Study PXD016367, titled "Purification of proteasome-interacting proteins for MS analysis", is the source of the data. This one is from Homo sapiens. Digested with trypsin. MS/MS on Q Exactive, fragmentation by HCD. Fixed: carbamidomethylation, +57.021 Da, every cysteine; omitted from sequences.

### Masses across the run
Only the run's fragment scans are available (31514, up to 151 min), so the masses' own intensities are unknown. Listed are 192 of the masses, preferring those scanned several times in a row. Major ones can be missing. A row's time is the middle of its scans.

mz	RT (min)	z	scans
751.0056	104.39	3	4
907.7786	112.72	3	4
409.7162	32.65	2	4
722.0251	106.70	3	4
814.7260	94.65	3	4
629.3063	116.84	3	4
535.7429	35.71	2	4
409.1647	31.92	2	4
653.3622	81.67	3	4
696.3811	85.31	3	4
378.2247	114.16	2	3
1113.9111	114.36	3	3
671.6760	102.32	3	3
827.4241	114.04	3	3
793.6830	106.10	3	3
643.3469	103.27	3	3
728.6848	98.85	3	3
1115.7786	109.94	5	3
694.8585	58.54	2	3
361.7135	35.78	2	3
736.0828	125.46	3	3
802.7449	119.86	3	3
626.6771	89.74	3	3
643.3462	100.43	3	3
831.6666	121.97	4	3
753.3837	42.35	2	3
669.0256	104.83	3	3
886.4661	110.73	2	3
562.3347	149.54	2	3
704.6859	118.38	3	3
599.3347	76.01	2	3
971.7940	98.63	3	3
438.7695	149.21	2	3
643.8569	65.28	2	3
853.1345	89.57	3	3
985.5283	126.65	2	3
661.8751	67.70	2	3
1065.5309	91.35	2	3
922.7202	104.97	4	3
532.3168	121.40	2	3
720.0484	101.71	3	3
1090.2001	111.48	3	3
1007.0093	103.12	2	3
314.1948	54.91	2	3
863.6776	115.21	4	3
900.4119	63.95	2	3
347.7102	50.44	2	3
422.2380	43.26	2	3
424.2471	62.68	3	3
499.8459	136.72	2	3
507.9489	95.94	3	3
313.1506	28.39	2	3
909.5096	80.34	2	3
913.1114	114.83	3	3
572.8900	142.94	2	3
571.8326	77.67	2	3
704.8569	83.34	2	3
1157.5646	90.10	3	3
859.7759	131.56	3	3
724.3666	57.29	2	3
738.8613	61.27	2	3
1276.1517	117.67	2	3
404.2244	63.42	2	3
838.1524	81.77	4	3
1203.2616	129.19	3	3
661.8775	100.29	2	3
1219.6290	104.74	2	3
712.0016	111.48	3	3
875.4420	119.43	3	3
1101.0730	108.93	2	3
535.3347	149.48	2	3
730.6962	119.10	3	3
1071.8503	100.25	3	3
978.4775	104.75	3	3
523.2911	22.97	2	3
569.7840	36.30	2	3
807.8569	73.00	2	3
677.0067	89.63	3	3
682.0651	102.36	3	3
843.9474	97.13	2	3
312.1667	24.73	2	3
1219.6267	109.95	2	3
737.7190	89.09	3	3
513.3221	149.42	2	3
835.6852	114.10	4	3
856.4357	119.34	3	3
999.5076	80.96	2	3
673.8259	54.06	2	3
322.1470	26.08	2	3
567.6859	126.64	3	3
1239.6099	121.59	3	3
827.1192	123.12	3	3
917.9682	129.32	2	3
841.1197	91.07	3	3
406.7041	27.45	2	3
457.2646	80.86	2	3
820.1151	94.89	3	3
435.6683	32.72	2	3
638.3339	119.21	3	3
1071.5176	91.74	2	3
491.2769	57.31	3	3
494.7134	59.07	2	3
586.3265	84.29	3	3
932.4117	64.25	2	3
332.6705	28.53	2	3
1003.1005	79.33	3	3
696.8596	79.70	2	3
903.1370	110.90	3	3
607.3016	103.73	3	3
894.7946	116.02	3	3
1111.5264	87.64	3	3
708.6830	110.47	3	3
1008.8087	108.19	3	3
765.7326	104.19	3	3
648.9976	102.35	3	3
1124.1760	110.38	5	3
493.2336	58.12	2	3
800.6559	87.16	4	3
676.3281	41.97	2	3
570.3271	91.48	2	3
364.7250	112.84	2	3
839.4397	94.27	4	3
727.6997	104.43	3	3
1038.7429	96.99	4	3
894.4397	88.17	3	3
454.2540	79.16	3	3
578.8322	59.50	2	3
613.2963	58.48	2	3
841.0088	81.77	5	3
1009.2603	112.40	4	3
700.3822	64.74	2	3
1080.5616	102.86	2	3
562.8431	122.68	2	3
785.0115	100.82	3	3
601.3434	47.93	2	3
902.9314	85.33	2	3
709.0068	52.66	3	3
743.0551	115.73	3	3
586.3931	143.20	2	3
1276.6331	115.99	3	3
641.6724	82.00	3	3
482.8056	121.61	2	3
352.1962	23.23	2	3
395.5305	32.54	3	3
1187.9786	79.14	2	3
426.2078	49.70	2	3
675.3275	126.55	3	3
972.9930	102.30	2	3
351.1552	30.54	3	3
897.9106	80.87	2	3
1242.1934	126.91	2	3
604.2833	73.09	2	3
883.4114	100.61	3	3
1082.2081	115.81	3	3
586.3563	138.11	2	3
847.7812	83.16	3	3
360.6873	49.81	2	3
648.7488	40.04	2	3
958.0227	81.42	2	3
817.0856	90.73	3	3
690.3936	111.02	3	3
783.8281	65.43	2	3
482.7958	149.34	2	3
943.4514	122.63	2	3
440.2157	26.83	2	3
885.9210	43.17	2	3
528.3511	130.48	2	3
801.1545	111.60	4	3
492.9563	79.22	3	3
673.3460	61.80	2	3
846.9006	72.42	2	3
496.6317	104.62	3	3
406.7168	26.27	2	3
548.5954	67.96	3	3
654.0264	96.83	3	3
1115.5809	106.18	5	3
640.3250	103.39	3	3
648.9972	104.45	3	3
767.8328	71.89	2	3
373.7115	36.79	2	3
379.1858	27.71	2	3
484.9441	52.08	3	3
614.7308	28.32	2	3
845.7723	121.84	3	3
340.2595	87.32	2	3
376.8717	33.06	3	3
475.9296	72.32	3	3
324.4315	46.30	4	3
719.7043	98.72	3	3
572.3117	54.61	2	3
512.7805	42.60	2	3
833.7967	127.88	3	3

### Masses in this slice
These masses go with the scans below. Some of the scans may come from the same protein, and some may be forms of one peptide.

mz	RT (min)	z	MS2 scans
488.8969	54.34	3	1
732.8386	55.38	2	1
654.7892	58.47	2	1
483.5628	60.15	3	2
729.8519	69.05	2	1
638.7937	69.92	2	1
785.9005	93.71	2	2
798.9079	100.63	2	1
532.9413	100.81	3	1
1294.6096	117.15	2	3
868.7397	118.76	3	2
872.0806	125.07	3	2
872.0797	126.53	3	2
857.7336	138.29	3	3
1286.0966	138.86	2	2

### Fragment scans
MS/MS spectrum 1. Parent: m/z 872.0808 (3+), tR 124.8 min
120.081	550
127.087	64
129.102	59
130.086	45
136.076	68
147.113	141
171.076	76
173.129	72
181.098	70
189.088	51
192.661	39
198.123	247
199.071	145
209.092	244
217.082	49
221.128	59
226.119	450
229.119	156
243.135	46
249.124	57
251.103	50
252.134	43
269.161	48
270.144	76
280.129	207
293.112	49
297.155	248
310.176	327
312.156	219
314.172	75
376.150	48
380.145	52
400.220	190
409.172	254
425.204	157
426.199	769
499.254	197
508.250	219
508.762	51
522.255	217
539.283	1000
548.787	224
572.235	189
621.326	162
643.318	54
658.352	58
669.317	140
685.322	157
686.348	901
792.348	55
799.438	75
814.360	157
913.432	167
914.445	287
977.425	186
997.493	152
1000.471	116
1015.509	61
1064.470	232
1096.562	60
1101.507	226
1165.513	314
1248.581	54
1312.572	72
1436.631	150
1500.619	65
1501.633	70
First choice: (+26.02)-QAAELFLDTVSTFTSYELM(+15.99)DYK (90%)
From: 26S proteasome non-ATPase regulatory subunit 6 (PSMD6, Q15008)
Labelled peaks:
imm(F)	120.081
a1	127.087
y1-H2O	129.102
y1-NH3	130.086
imm(Y)	136.076
y1	147.113
internal ST-H2O	171.076
internal ST	189.088
a2	198.123
internal DT-H2O	199.071
b2-NH3	209.092
internal DT	217.082
internal TF-CO	221.128
b2	226.119
internal LD	229.119
internal EL	243.135
internal TF	249.124
internal SY	251.103
a3	269.161
b3-NH3	280.129
internal YE	293.112
b3	297.155
y2	310.176
internal AEL	314.172
internal LM(+15.99)D	376.150
internal SYE	380.145
b4-NH3	409.172
y3	425.204
b4	426.199
b5-NH3	522.255
b5	539.283
y4	572.235
y5-CH4SO	621.326
a6	658.352
b6-NH3	669.317
y5	685.322
b6	686.348
b7	799.438
y6	814.360
y7-CH4SO	913.432
y7	977.425
b9-H2O	997.493
b9	1015.509
y8	1064.470
b10-H2O	1096.562
y9-CH4SO	1101.507
y9	1165.513
y10-CH4SO	1248.581
y10	1312.572

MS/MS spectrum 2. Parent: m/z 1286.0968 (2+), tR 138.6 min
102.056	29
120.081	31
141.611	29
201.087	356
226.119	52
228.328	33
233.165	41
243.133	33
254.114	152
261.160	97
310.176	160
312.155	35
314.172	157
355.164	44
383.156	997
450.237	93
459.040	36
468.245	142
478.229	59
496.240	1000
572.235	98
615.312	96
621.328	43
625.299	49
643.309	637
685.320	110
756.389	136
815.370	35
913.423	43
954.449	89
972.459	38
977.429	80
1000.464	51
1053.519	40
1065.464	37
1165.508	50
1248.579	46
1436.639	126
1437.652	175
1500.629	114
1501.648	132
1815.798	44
Against scan 1, the neutral mass is about 43.04 Da lighter. The peaks in common include scan 1's y2, y4, y5, y7 and y9. Shifted by that mass: scan 1's b3 to 254.114, b4 to 383.156, b5 to 496.240, b6 to 643.309, b7 to 756.389.
First choice: (-17.03)-QAAELFLDTVSTFTSYELM(+15.99)DYK (99%)
From: 26S proteasome non-ATPase regulatory subunit 6 (PSMD6, Q15008)
Labelled peaks:
imm(E)	102.056
imm(F)	120.081
internal AE	201.087
a3	226.119
internal LF-CO	233.165
internal EL	243.133
b3	254.114
internal LF	261.160
y2	310.176
internal AEL	314.172
a4	355.164
b4	383.156
a5	468.245
b5-H2O	478.229
b5	496.240
y4	572.235
a6	615.312
y5-CH4SO	621.328
b6-H2O	625.299
b6	643.309
y5	685.320
b7	756.389
b9-H2O	954.449
b9	972.459
y7	977.429
y8-CH4SO	1000.464
b10-H2O	1053.519
y9	1165.508
y10-CH4SO	1248.579
y15	1815.798

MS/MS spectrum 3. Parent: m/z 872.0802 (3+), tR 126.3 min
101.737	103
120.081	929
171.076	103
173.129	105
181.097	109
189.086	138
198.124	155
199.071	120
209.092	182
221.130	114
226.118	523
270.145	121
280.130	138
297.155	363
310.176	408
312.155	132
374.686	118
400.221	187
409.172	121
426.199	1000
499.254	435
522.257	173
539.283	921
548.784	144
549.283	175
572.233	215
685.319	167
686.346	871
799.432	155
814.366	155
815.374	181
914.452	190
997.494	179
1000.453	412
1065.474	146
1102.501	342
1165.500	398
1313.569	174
The same precursor as scan 1, but 2 min later. The peaks in common include that scan's b5, b6, b7, y2, y4, y5, y6 and y9.
First choice: (+26.02)-QAAELFLDTVSTFTSYELM(+15.99)DYK (90%)
From: 26S proteasome non-ATPase regulatory subunit 6 (PSMD6, Q15008)
Labelled peaks:
imm(F)	120.081
internal ST-H2O	171.076
internal ST	189.086
a2	198.124
b2-NH3	209.092
b2	226.118
b3-NH3	280.130
b3	297.155
y2	310.176
b4-NH3	409.172
b4	426.199
b5-NH3	522.257
b5	539.283
y4	572.233
y5	685.319
b6	686.346
b7	799.432
y6	814.366
b8	914.452
b9-H2O	997.494
y8-CH4SO	1000.453
y9	1165.500

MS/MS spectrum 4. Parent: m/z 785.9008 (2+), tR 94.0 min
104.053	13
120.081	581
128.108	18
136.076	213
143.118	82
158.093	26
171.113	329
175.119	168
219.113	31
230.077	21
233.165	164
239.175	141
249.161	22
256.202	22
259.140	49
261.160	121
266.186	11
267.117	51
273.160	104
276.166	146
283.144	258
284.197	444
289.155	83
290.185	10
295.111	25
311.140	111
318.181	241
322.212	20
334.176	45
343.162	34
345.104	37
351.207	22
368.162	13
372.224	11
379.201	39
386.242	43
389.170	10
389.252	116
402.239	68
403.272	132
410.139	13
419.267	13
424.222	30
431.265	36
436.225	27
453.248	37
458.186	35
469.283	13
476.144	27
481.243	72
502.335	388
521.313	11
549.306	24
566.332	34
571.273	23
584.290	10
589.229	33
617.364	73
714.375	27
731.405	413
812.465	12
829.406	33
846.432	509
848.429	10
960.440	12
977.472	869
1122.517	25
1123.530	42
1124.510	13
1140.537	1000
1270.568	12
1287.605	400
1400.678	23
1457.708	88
First choice: IGLFYMDNDLITR (99%)
From: 26S proteasome non-ATPase regulatory subunit 6 (PSMD6, Q15008)
Labelled peaks:
imm(M)	104.053
imm(F)	120.081
imm(Y)	136.076
a2	143.118
y1-NH3	158.093
b2	171.113
y1	175.119
internal DN	230.077
internal LF-CO	233.165
a3	256.202
y2-NH3	259.140
internal LF	261.160
b3-H2O	266.186
internal YM-CO	267.117
y2	276.166
internal FY-CO	283.144
b3	284.197
internal YM	295.111
internal FY	311.140
internal GLF	318.181
internal NDL	343.162
internal DND	345.104
y3-NH3	372.224
y3	389.252
a4	403.272
internal YMD	410.139
internal LFY	424.222
b4	431.265
internal DNDL	458.186
internal MDND	476.144
internal GLFY	481.243
y4	502.335
y5	617.364
y6-NH3	714.375
y6	731.405
y7-NH3	829.406
y7	846.432
y8-NH3	960.440
y8	977.472
y9-H2O	1122.517
y9	1140.537
y10-NH3	1270.568
y10	1287.605
y11	1400.678
y12	1457.708

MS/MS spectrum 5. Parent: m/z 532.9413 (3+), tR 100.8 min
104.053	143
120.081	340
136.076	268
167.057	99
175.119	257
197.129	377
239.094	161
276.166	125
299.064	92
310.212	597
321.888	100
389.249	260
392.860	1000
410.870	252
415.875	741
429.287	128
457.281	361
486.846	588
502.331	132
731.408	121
Against scan 4, this peptide measures about 26.02 Da heavier. Shared peaks include scan 4's y1, y2, y3, y4 and y6. Shifted by that mass: scan 4's b2 to 197.129, b3 to 310.212, b4 to 457.281.
First choice: (+26.02)-IGLFYMDNDLITR (90%)
From: 26S proteasome non-ATPase regulatory subunit 6 (PSMD6, Q15008)
Labelled peaks:
imm(M)	104.053
imm(F)	120.081
imm(Y)	136.076
y1	175.119
b2	197.129
y2	276.166
b3	310.212
y3	389.249
a4	429.287
b4	457.281
y4	502.331
y6	731.408

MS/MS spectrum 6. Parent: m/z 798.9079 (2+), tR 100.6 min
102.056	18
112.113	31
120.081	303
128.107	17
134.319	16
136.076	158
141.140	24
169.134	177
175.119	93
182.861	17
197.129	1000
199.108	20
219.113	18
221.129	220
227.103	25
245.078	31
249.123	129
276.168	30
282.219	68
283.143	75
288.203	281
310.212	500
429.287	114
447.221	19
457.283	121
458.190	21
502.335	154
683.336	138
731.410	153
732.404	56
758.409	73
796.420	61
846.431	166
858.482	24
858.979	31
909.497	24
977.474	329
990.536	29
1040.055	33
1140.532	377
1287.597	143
Same neutral mass as scan 5, at another charge and at about the same time. Recurring here: that scan's b2, b3, b4, y1, y2, y4 and y6.
First choice: (+26.02)-IGLFYMDNDLITR (90%)
From: 26S proteasome non-ATPase regulatory subunit 6 (PSMD6, Q15008)
Labelled peaks:
a1	112.113
imm(F)	120.081
imm(Y)	136.076
a2	169.134
y1	175.119
b2	197.129
y2	276.168
a3	282.219
b3	310.212
a4	429.287
b4	457.283
internal DNDL	458.190
y4	502.335
y6	731.410
y7	846.431
y8	977.474
y9	1140.532
y10	1287.597

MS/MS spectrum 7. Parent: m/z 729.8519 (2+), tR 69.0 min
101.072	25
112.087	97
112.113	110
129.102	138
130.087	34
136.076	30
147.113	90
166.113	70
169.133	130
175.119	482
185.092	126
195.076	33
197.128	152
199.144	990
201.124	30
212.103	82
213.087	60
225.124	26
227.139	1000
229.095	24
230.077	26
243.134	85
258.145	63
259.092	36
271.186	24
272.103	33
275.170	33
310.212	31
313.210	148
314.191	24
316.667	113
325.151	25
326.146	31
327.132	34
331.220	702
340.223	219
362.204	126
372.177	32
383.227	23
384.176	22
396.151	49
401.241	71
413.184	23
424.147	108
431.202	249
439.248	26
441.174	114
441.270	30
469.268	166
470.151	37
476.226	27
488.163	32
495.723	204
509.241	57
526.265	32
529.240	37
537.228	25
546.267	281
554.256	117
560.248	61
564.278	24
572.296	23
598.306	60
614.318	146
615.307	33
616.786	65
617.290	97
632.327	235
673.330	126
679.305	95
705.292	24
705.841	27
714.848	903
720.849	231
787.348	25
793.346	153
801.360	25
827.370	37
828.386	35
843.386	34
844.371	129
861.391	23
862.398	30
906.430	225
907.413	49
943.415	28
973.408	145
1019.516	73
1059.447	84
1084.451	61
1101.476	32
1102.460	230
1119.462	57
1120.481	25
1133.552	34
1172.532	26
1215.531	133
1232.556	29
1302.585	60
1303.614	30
First choice: (+26.02)-SLIEEGGDWDRR (90%)
From: 26S proteasome non-ATPase regulatory subunit 6 (PSMD6, Q15008)
Labelled peaks:
imm(R-NH3)	112.087
y1	175.119
a2	199.144
internal IE-H2O	225.124
b2	227.139
internal GGD	230.077
internal IE	243.134
internal EE	259.092
y2-H2O	313.210
y2-NH3	314.191
y2	331.220
b3	340.223
internal IEE	372.177
y7^2	431.202
a4	441.270
b4	469.268
y8^2	495.723
y9^2	560.248
b5	598.306
y4-H2O	614.318
y4-NH3	615.307
y10^2	616.786
y10^2 isotope	617.290
y4	632.327
y11^2	673.330
p-H2O^2	720.849
y6-NH3	787.348
b8	827.370
y7-H2O	843.386
y7-NH3	844.371
y7	861.391
y8-NH3	973.408
y9-H2O	1101.476
y9-NH3	1102.460
y10-NH3	1215.531
y10	1232.556

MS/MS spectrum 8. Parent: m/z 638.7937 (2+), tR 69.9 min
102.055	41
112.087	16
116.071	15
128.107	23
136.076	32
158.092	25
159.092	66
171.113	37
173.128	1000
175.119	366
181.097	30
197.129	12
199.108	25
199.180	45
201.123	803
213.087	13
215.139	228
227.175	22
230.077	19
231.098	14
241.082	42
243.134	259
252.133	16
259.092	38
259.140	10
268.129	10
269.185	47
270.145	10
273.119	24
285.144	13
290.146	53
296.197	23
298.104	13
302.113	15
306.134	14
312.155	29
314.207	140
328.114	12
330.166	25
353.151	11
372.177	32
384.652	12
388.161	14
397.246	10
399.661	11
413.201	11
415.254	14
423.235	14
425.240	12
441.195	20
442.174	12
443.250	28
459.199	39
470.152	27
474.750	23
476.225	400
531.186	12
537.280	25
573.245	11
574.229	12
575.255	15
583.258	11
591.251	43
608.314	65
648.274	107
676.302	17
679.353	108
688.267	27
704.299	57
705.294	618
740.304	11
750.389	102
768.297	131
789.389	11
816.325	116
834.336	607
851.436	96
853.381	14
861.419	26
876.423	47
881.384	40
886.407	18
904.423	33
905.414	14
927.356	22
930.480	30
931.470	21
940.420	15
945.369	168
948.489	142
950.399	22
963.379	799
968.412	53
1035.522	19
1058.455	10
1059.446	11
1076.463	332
First choice: SLIEEGGDWDR (99%)
From: 26S proteasome non-ATPase regulatory subunit 6 (PSMD6, Q15008)
Labelled peaks:
imm(E)	102.055
imm(R-NH3)	112.087
y1-NH3	158.092
imm(W)	159.092
a2	173.128
y1	175.119
internal LI-CO	199.180
b2	201.123
internal IE-CO	215.139
internal LI	227.175
internal GGD	230.077
internal EE-CO	231.098
internal EE-H2O	241.082
internal IE	243.134
internal EE	259.092
y2-NH3	273.119
y2	290.146
b3-H2O	296.197
internal DW	302.113
b3	314.207
y6^2	353.151
internal IEE	372.177
a4	415.254
b4-H2O	425.240
b4	443.250
y3-NH3	459.199
y3	476.225
y4-H2O	573.245
y4-NH3	574.229
y4	591.251
y5	648.274
y6-NH3	688.267
y6	705.294
y7-H2O	816.325
y7	834.336
y8-H2O	945.369
y8	963.379
y9-H2O	1058.455
y9-NH3	1059.446
y9	1076.463

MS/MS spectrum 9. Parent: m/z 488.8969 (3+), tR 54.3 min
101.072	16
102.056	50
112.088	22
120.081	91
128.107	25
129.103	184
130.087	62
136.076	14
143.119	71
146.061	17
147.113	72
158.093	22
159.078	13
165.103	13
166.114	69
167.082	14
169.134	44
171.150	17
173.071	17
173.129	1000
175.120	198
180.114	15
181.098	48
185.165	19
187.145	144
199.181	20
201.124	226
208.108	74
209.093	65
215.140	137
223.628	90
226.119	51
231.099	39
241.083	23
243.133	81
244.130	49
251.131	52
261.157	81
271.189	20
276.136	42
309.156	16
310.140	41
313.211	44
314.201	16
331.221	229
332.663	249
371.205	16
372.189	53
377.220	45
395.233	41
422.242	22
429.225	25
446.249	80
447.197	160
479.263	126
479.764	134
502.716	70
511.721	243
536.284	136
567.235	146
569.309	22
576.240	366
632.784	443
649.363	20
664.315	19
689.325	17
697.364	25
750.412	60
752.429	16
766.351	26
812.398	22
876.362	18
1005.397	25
Against scan 8, the neutral mass is about 188.10 Da heavier. Recurring here: scan 8's b2 and y1. Moved by the same mass, divided by the ion's charge: scan 8's y3 to 664.315 (y4 here), y6^2 to 447.197 (y7^2 here).
First choice: SLIEEGGDW(+31.99)DRR (90%)
From: 26S proteasome non-ATPase regulatory subunit 6 (PSMD6, Q15008)
Labelled peaks:
imm(E)	102.056
imm(R-NH3)	112.088
y1-NH3	158.093
y2^2	166.114
a2	173.129
y1	175.120
b2	201.124
internal IE-CO	215.140
y3^2	223.628
internal IE	243.133
y2-H2O	313.211
y2	331.221
y4^2	332.663
y3-NH3	429.225
y3	446.249
y7^2	447.197
y8-H2O^2	502.716
y8^2	511.721
y9-H2O^2	567.235
y9^2	576.240
y10^2	632.784
y4	664.315
y11^2	689.325
y7-NH3	876.362
y8-NH3	1005.397

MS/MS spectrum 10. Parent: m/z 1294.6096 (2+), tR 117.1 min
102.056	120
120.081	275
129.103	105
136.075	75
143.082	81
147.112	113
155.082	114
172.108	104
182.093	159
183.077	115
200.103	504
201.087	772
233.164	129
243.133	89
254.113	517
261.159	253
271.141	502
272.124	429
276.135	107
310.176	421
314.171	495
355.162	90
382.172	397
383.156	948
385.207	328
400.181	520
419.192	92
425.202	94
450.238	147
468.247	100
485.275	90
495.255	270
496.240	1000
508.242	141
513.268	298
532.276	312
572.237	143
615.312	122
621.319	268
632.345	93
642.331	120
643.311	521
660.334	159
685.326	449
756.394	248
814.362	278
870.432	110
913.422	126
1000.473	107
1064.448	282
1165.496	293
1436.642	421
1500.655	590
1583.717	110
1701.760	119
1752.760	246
Relative to scan 2, this peptide measures about 17.03 Da heavier. Shared peaks include that scan's y2, y4, y5 and y9. Moved by the same mass: that scan's b3 to 271.141, b4 to 400.181, b5 to 513.268, b6 to 660.334.
First choice: QAAELFLDTVSTFTSYELM(+15.99)DYK (99%)
From: 26S proteasome non-ATPase regulatory subunit 6 (PSMD6, Q15008)
Labelled peaks:
imm(E)	102.056
imm(F)	120.081
y1-H2O	129.103
imm(Y)	136.075
internal AA	143.082
y1	147.112
a2	172.108
b2-H2O	182.093
b2-NH3	183.077
b2	200.103
internal AE	201.087
internal LF-CO	233.164
internal EL	243.133
b3-NH3	254.113
internal LF	261.159
b3	271.141
internal AAE	272.124
y2	310.176
internal AEL	314.171
b4-H2O	382.172
b4-NH3	383.156
internal AAEL	385.207
b4	400.181
y3	425.202
b5-H2O	495.255
b5-NH3	496.240
y4-CH4SO	508.242
b5	513.268
y4	572.237
y5-CH4SO	621.319
b6-H2O	642.331
b6-NH3	643.311
b6	660.334
y5	685.326
b7-NH3	756.394
y6	814.362
b8-H2O	870.432
y7-CH4SO	913.422
y8	1064.448
y9	1165.496
y12	1500.655

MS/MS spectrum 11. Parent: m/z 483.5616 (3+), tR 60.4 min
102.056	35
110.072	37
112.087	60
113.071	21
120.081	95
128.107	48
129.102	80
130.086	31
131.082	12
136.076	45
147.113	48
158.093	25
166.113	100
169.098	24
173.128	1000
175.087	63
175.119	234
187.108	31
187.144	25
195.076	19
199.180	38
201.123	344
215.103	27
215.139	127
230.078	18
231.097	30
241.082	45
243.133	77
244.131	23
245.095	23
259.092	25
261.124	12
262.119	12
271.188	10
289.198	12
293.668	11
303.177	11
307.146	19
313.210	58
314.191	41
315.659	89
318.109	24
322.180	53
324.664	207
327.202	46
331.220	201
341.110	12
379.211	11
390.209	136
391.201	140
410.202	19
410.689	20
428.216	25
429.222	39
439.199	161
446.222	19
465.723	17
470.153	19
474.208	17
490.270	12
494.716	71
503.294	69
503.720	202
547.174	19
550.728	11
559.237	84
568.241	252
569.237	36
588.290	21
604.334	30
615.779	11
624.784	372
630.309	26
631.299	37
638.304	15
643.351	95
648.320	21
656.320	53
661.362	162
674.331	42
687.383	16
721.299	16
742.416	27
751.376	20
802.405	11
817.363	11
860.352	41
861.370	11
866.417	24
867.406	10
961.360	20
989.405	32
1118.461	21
Compared with scan 9, the neutral mass is about 16.01 Da lighter. The peaks in common include that scan's b2, y1, y2 and y2^2. Moved by the same mass, divided by the ion's charge: scan 9's y4 to 648.320, y4^2 to 324.664, y7^2 to 439.199, y8^2 to 503.720, y9^2 to 568.241.
First choice: SLIEEGGDW(+15.99)DRR (75%)
From: 26S proteasome non-ATPase regulatory subunit 6 (PSMD6, Q15008), if the peptide is right
Labelled peaks:
imm(E)	102.056
imm(R-NH3)	112.087
y1-NH3	158.093
y2^2	166.113
a2	173.128
y1	175.119
b2	201.123
internal IE-CO	215.139
internal GGD	230.078
internal EE-CO	231.097
internal EE-H2O	241.082
internal IE	243.133
internal EE	259.092
y2-H2O	313.210
y2-NH3	314.191
y4-H2O^2	315.659
internal DW(+15.99)	318.109
y4^2	324.664
y2	331.220
y6^2	410.689
y3-NH3	429.222
y7^2	439.199
internal W(+15.99)DR	474.208
y8-H2O^2	494.716
y8^2	503.720
y9-H2O^2	559.237
y9^2	568.241
y10-H2O^2	615.779
y10^2	624.784
y4-H2O	630.309
y4-NH3	631.299
y4	648.320
y8-NH3	989.405
b10	1118.461

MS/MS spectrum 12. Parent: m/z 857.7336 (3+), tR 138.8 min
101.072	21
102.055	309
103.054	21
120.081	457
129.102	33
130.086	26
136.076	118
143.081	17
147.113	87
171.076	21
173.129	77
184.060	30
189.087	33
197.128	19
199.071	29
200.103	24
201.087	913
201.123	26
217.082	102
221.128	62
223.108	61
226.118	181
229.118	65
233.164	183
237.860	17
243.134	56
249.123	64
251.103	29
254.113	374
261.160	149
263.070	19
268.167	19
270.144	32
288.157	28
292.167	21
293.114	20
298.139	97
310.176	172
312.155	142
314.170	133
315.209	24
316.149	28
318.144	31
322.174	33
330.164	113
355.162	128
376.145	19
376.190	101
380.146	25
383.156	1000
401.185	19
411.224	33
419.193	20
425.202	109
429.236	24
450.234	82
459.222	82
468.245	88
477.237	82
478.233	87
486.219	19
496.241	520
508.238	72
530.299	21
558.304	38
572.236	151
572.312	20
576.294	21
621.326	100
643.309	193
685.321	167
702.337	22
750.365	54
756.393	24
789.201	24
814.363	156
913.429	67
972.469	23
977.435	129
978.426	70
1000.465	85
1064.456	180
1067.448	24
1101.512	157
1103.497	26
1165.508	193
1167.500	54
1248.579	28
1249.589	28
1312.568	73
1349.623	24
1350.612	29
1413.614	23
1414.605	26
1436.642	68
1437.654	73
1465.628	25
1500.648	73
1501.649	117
The same neutral mass as scan 2, in a different charge state and at about the same time. Recurring here: scan 2's b6, b7, b9, y2, y4, y5, y7 and y9.
First choice: (-17.03)-QAAELFLDTVSTFTSYELM(+15.99)DYK (99%)
From: 26S proteasome non-ATPase regulatory subunit 6 (PSMD6, Q15008)
Labelled peaks:
imm(Q)	101.072
imm(E)	102.055
imm(F)	120.081
y1-H2O	129.102
y1-NH3	130.086
imm(Y)	136.076
internal AA	143.081
y1	147.113
internal ST-H2O	171.076
internal TV-CO	173.129
internal ST	189.087
internal DT-H2O	199.071
internal AE	201.087
internal TV	201.123
internal DT	217.082
internal TF-CO	221.128
internal SY-CO	223.108
a3	226.118
internal LD	229.118
internal LF-CO	233.164
internal EL	243.134
internal TF	249.123
internal SY	251.103
b3	254.113
internal LF	261.160
internal M(+15.99)D	263.070
internal TVS-H2O	270.144
internal TVS	288.157
y2-H2O	292.167
internal YE	293.114
internal DTV-H2O	298.139
y2	310.176
internal LDT-H2O	312.155
internal AEL	314.170
internal DTV	316.149
internal LDT	330.164
a4	355.162
internal SYE	380.146
b4	383.156
y3	425.202
internal LDTV	429.236
a5	468.245
internal FLDT	477.237
b5-H2O	478.233
b5	496.241
y4-CH4SO	508.238
y4	572.236
y5-CH4SO	621.326
b6	643.309
y5	685.321
y6-CH4SO	750.365
b7	756.393
y6	814.363
y7-CH4SO	913.429
b9	972.469
y7	977.435
y8-CH4SO	1000.465
y8	1064.456
y9-CH4SO	1101.512
y9	1165.508
y10-CH4SO	1248.579
y10-CH4SO isotope	1249.589
y10	1312.568
y11-CH4SO	1349.623
y11	1413.614
y12	1500.648
y12 isotope	1501.649

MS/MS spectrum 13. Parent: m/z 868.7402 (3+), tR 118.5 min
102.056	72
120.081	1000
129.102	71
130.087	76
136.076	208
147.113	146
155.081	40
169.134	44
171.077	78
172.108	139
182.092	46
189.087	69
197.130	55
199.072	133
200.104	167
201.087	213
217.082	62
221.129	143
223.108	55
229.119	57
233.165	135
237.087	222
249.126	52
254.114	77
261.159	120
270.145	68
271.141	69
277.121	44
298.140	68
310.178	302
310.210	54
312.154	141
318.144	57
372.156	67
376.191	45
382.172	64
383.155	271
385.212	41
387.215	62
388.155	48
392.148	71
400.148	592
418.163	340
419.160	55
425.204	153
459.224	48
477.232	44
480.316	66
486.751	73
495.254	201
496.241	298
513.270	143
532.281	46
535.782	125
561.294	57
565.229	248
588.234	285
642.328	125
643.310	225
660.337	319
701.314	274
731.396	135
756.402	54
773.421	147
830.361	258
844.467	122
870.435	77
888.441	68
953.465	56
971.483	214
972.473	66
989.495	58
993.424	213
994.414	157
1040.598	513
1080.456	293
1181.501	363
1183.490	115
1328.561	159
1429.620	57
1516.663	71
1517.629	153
Against scan 10, the neutral mass is about 15.99 Da heavier. The peaks in common include that scan's b2, b3, b5, b6, y1, y2 and y3. Moved by the same mass: that scan's y4 to 588.234, y5 to 701.314, y6 to 830.361, y8 to 1080.456, y9 to 1181.501.
First choice: QAAELFLDTVSTFTSYELM(+31.99)DYK (90%)
From: 26S proteasome non-ATPase regulatory subunit 6 (PSMD6, Q15008)
Labelled peaks:
imm(E)	102.056
imm(F)	120.081
y1-H2O	129.102
y1-NH3	130.087
imm(Y)	136.076
y1	147.113
internal ST-H2O	171.077
a2	172.108
b2-H2O	182.092
internal ST	189.087
internal DT-H2O	199.072
b2	200.104
internal AE	201.087
internal DT	217.082
internal TF-CO	221.129
internal LD	229.119
internal LF-CO	233.165
internal TF	249.126
b3-NH3	254.114
internal LF	261.159
b3	271.141
internal LM(+31.99)	277.121
y2	310.178
b4-H2O	382.172
b4-NH3	383.155
internal LM(+31.99)D	392.148
y3	425.204
internal FLDT	477.232
b5-H2O	495.254
b5-NH3	496.241
b5	513.270
y4	588.234
b6-H2O	642.328
b6-NH3	643.310
b6	660.337
y5	701.314
b7	773.421
y6	830.361
b8-H2O	870.435
b8	888.441
b9-H2O	971.483
b9-NH3	972.473
b9	989.495
y7	993.424
y8	1080.456
y9	1181.501
y11	1429.620
y12	1516.663

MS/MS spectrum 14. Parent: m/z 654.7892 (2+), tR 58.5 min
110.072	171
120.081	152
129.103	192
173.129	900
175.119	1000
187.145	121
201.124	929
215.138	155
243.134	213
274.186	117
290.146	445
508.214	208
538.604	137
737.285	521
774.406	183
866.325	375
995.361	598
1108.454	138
Relative to scan 8, the neutral mass is about 31.99 Da heavier. The peaks in common include scan 8's b2, y1 and y2. Shifted by that mass: that scan's y3 to 508.214, y6 to 737.285, y7 to 866.325, y8 to 995.361, y9 to 1108.454.
First choice: SLIEEGGDW(+31.99)DR (90%)
From: 26S proteasome non-ATPase regulatory subunit 6 (PSMD6, Q15008)
Labelled peaks:
a2	173.129
y1	175.119
b2	201.124
internal IE-CO	215.138
internal IE	243.134
y2	290.146
y3	508.214
y6	737.285
y7	866.325
y8	995.361
y9	1108.454

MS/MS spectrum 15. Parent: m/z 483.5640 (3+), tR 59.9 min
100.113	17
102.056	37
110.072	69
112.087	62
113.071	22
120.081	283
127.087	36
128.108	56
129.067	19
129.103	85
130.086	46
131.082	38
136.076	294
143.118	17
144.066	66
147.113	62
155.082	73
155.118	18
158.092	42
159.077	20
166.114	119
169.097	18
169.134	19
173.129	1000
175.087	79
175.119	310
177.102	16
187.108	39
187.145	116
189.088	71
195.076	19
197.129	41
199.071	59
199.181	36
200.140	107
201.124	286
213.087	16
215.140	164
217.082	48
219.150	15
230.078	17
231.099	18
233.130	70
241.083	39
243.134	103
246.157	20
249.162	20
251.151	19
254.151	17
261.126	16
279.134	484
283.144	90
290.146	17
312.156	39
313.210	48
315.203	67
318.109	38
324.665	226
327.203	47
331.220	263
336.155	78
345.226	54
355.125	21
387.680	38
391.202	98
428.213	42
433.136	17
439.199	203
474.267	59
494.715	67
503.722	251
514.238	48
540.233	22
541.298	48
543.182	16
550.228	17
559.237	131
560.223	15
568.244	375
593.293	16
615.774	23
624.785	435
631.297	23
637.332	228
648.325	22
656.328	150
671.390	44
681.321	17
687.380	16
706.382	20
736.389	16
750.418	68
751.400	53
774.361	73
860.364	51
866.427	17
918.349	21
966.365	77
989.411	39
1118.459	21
Compared with scan 9, this peptide measures about 16.00 Da lighter. The peaks in common include that scan's b2, y1, y2 and y2^2. Shifted by that mass, divided by the ion's charge: that scan's y4 to 648.325, y4^2 to 324.665, y7^2 to 439.199, y8^2 to 503.722, y9^2 to 568.244.
First choice: SLIEEGGDW(+15.99)DRR (75%)
From: 26S proteasome non-ATPase regulatory subunit 6 (PSMD6, Q15008), if the peptide is right
Labelled peaks:
imm(E)	102.056
imm(R-NH3)	112.087
y1-NH3	158.092
y2^2	166.114
a2	173.129
y1	175.119
b2	201.124
internal IE-CO	215.140
internal GGD	230.078
internal IE	243.134
y2-H2O	313.210
internal DW(+15.99)	318.109
y4^2	324.665
y2	331.220
internal DW(+15.99)D	433.136
y7^2	439.199
y8-H2O^2	494.715
y8^2	503.722
y9-H2O^2	559.237
y9^2	568.244
y10-H2O^2	615.774
y10^2	624.785
y4-NH3	631.297
y4	648.325
y11^2	681.321
y7-NH3	860.364
y8-NH3	989.411
b10	1118.459

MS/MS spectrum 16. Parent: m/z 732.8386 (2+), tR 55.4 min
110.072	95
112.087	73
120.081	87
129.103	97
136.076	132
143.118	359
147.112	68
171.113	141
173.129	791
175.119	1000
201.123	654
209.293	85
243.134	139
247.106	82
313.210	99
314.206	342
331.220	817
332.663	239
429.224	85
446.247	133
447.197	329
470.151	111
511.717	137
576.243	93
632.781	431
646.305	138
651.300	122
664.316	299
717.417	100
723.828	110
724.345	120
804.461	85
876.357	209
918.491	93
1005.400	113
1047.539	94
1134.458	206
The same neutral mass as scan 9, at another charge. Shared peaks include scan 9's y1, y2, y3, y4, y7^2, y8^2, y9^2 and y10^2.
First choice: SLIEEGGDW(+31.99)DRR (90%)
From: 26S proteasome non-ATPase regulatory subunit 6 (PSMD6, Q15008)
Labelled peaks:
imm(R-NH3)	112.087
a2	173.129
y1	175.119
b2	201.123
internal IE	243.134
y2-H2O	313.210
b3	314.206
y2	331.220
y3-NH3	429.224
y3	446.247
y7^2	447.197
y8^2	511.717
y9^2	576.243
y10^2	632.781
y4-H2O	646.305
y4	664.316
p-H2O^2	723.828
y7-NH3	876.357
y8-NH3	1005.400
b10	1134.458

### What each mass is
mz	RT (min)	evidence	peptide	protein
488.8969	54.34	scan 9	SLIEEGGDW(+31.99)DRR	PSMD6
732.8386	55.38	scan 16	SLIEEGGDW(+31.99)DRR	PSMD6
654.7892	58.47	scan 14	SLIEEGGDW(+31.99)DR	PSMD6
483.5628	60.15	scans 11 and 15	SLIEEGGDW(+15.99)DRR (uncertain)	PSMD6, if the peptide is right
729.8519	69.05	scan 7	(+26.02)-SLIEEGGDWDRR	PSMD6
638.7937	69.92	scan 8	SLIEEGGDWDR	PSMD6
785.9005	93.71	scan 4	IGLFYMDNDLITR	PSMD6
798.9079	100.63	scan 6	(+26.02)-IGLFYMDNDLITR	PSMD6
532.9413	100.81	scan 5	(+26.02)-IGLFYMDNDLITR	PSMD6
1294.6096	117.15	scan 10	QAAELFLDTVSTFTSYELM(+15.99)DYK	PSMD6
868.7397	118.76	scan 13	QAAELFLDTVSTFTSYELM(+31.99)DYK	PSMD6
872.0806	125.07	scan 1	(+26.02)-QAAELFLDTVSTFTSYELM(+15.99)DYK	PSMD6
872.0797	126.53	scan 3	(+26.02)-QAAELFLDTVSTFTSYELM(+15.99)DYK	PSMD6
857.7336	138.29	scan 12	(-17.03)-QAAELFLDTVSTFTSYELM(+15.99)DYK	PSMD6
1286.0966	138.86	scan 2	(-17.03)-QAAELFLDTVSTFTSYELM(+15.99)DYK	PSMD6

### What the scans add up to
- Scans 1, 2, 3, 4, 5, 6, 7, 8, 9, 10, 12, 13, 14 and 16: 4 peptides of 26S proteasome non-ATPase regulatory subunit 6 (PSMD6, Q15008). These scans cover residues 147-159, 166-177 and 196-217 of its 389 residues. Scans 11 and 15 may belong here too.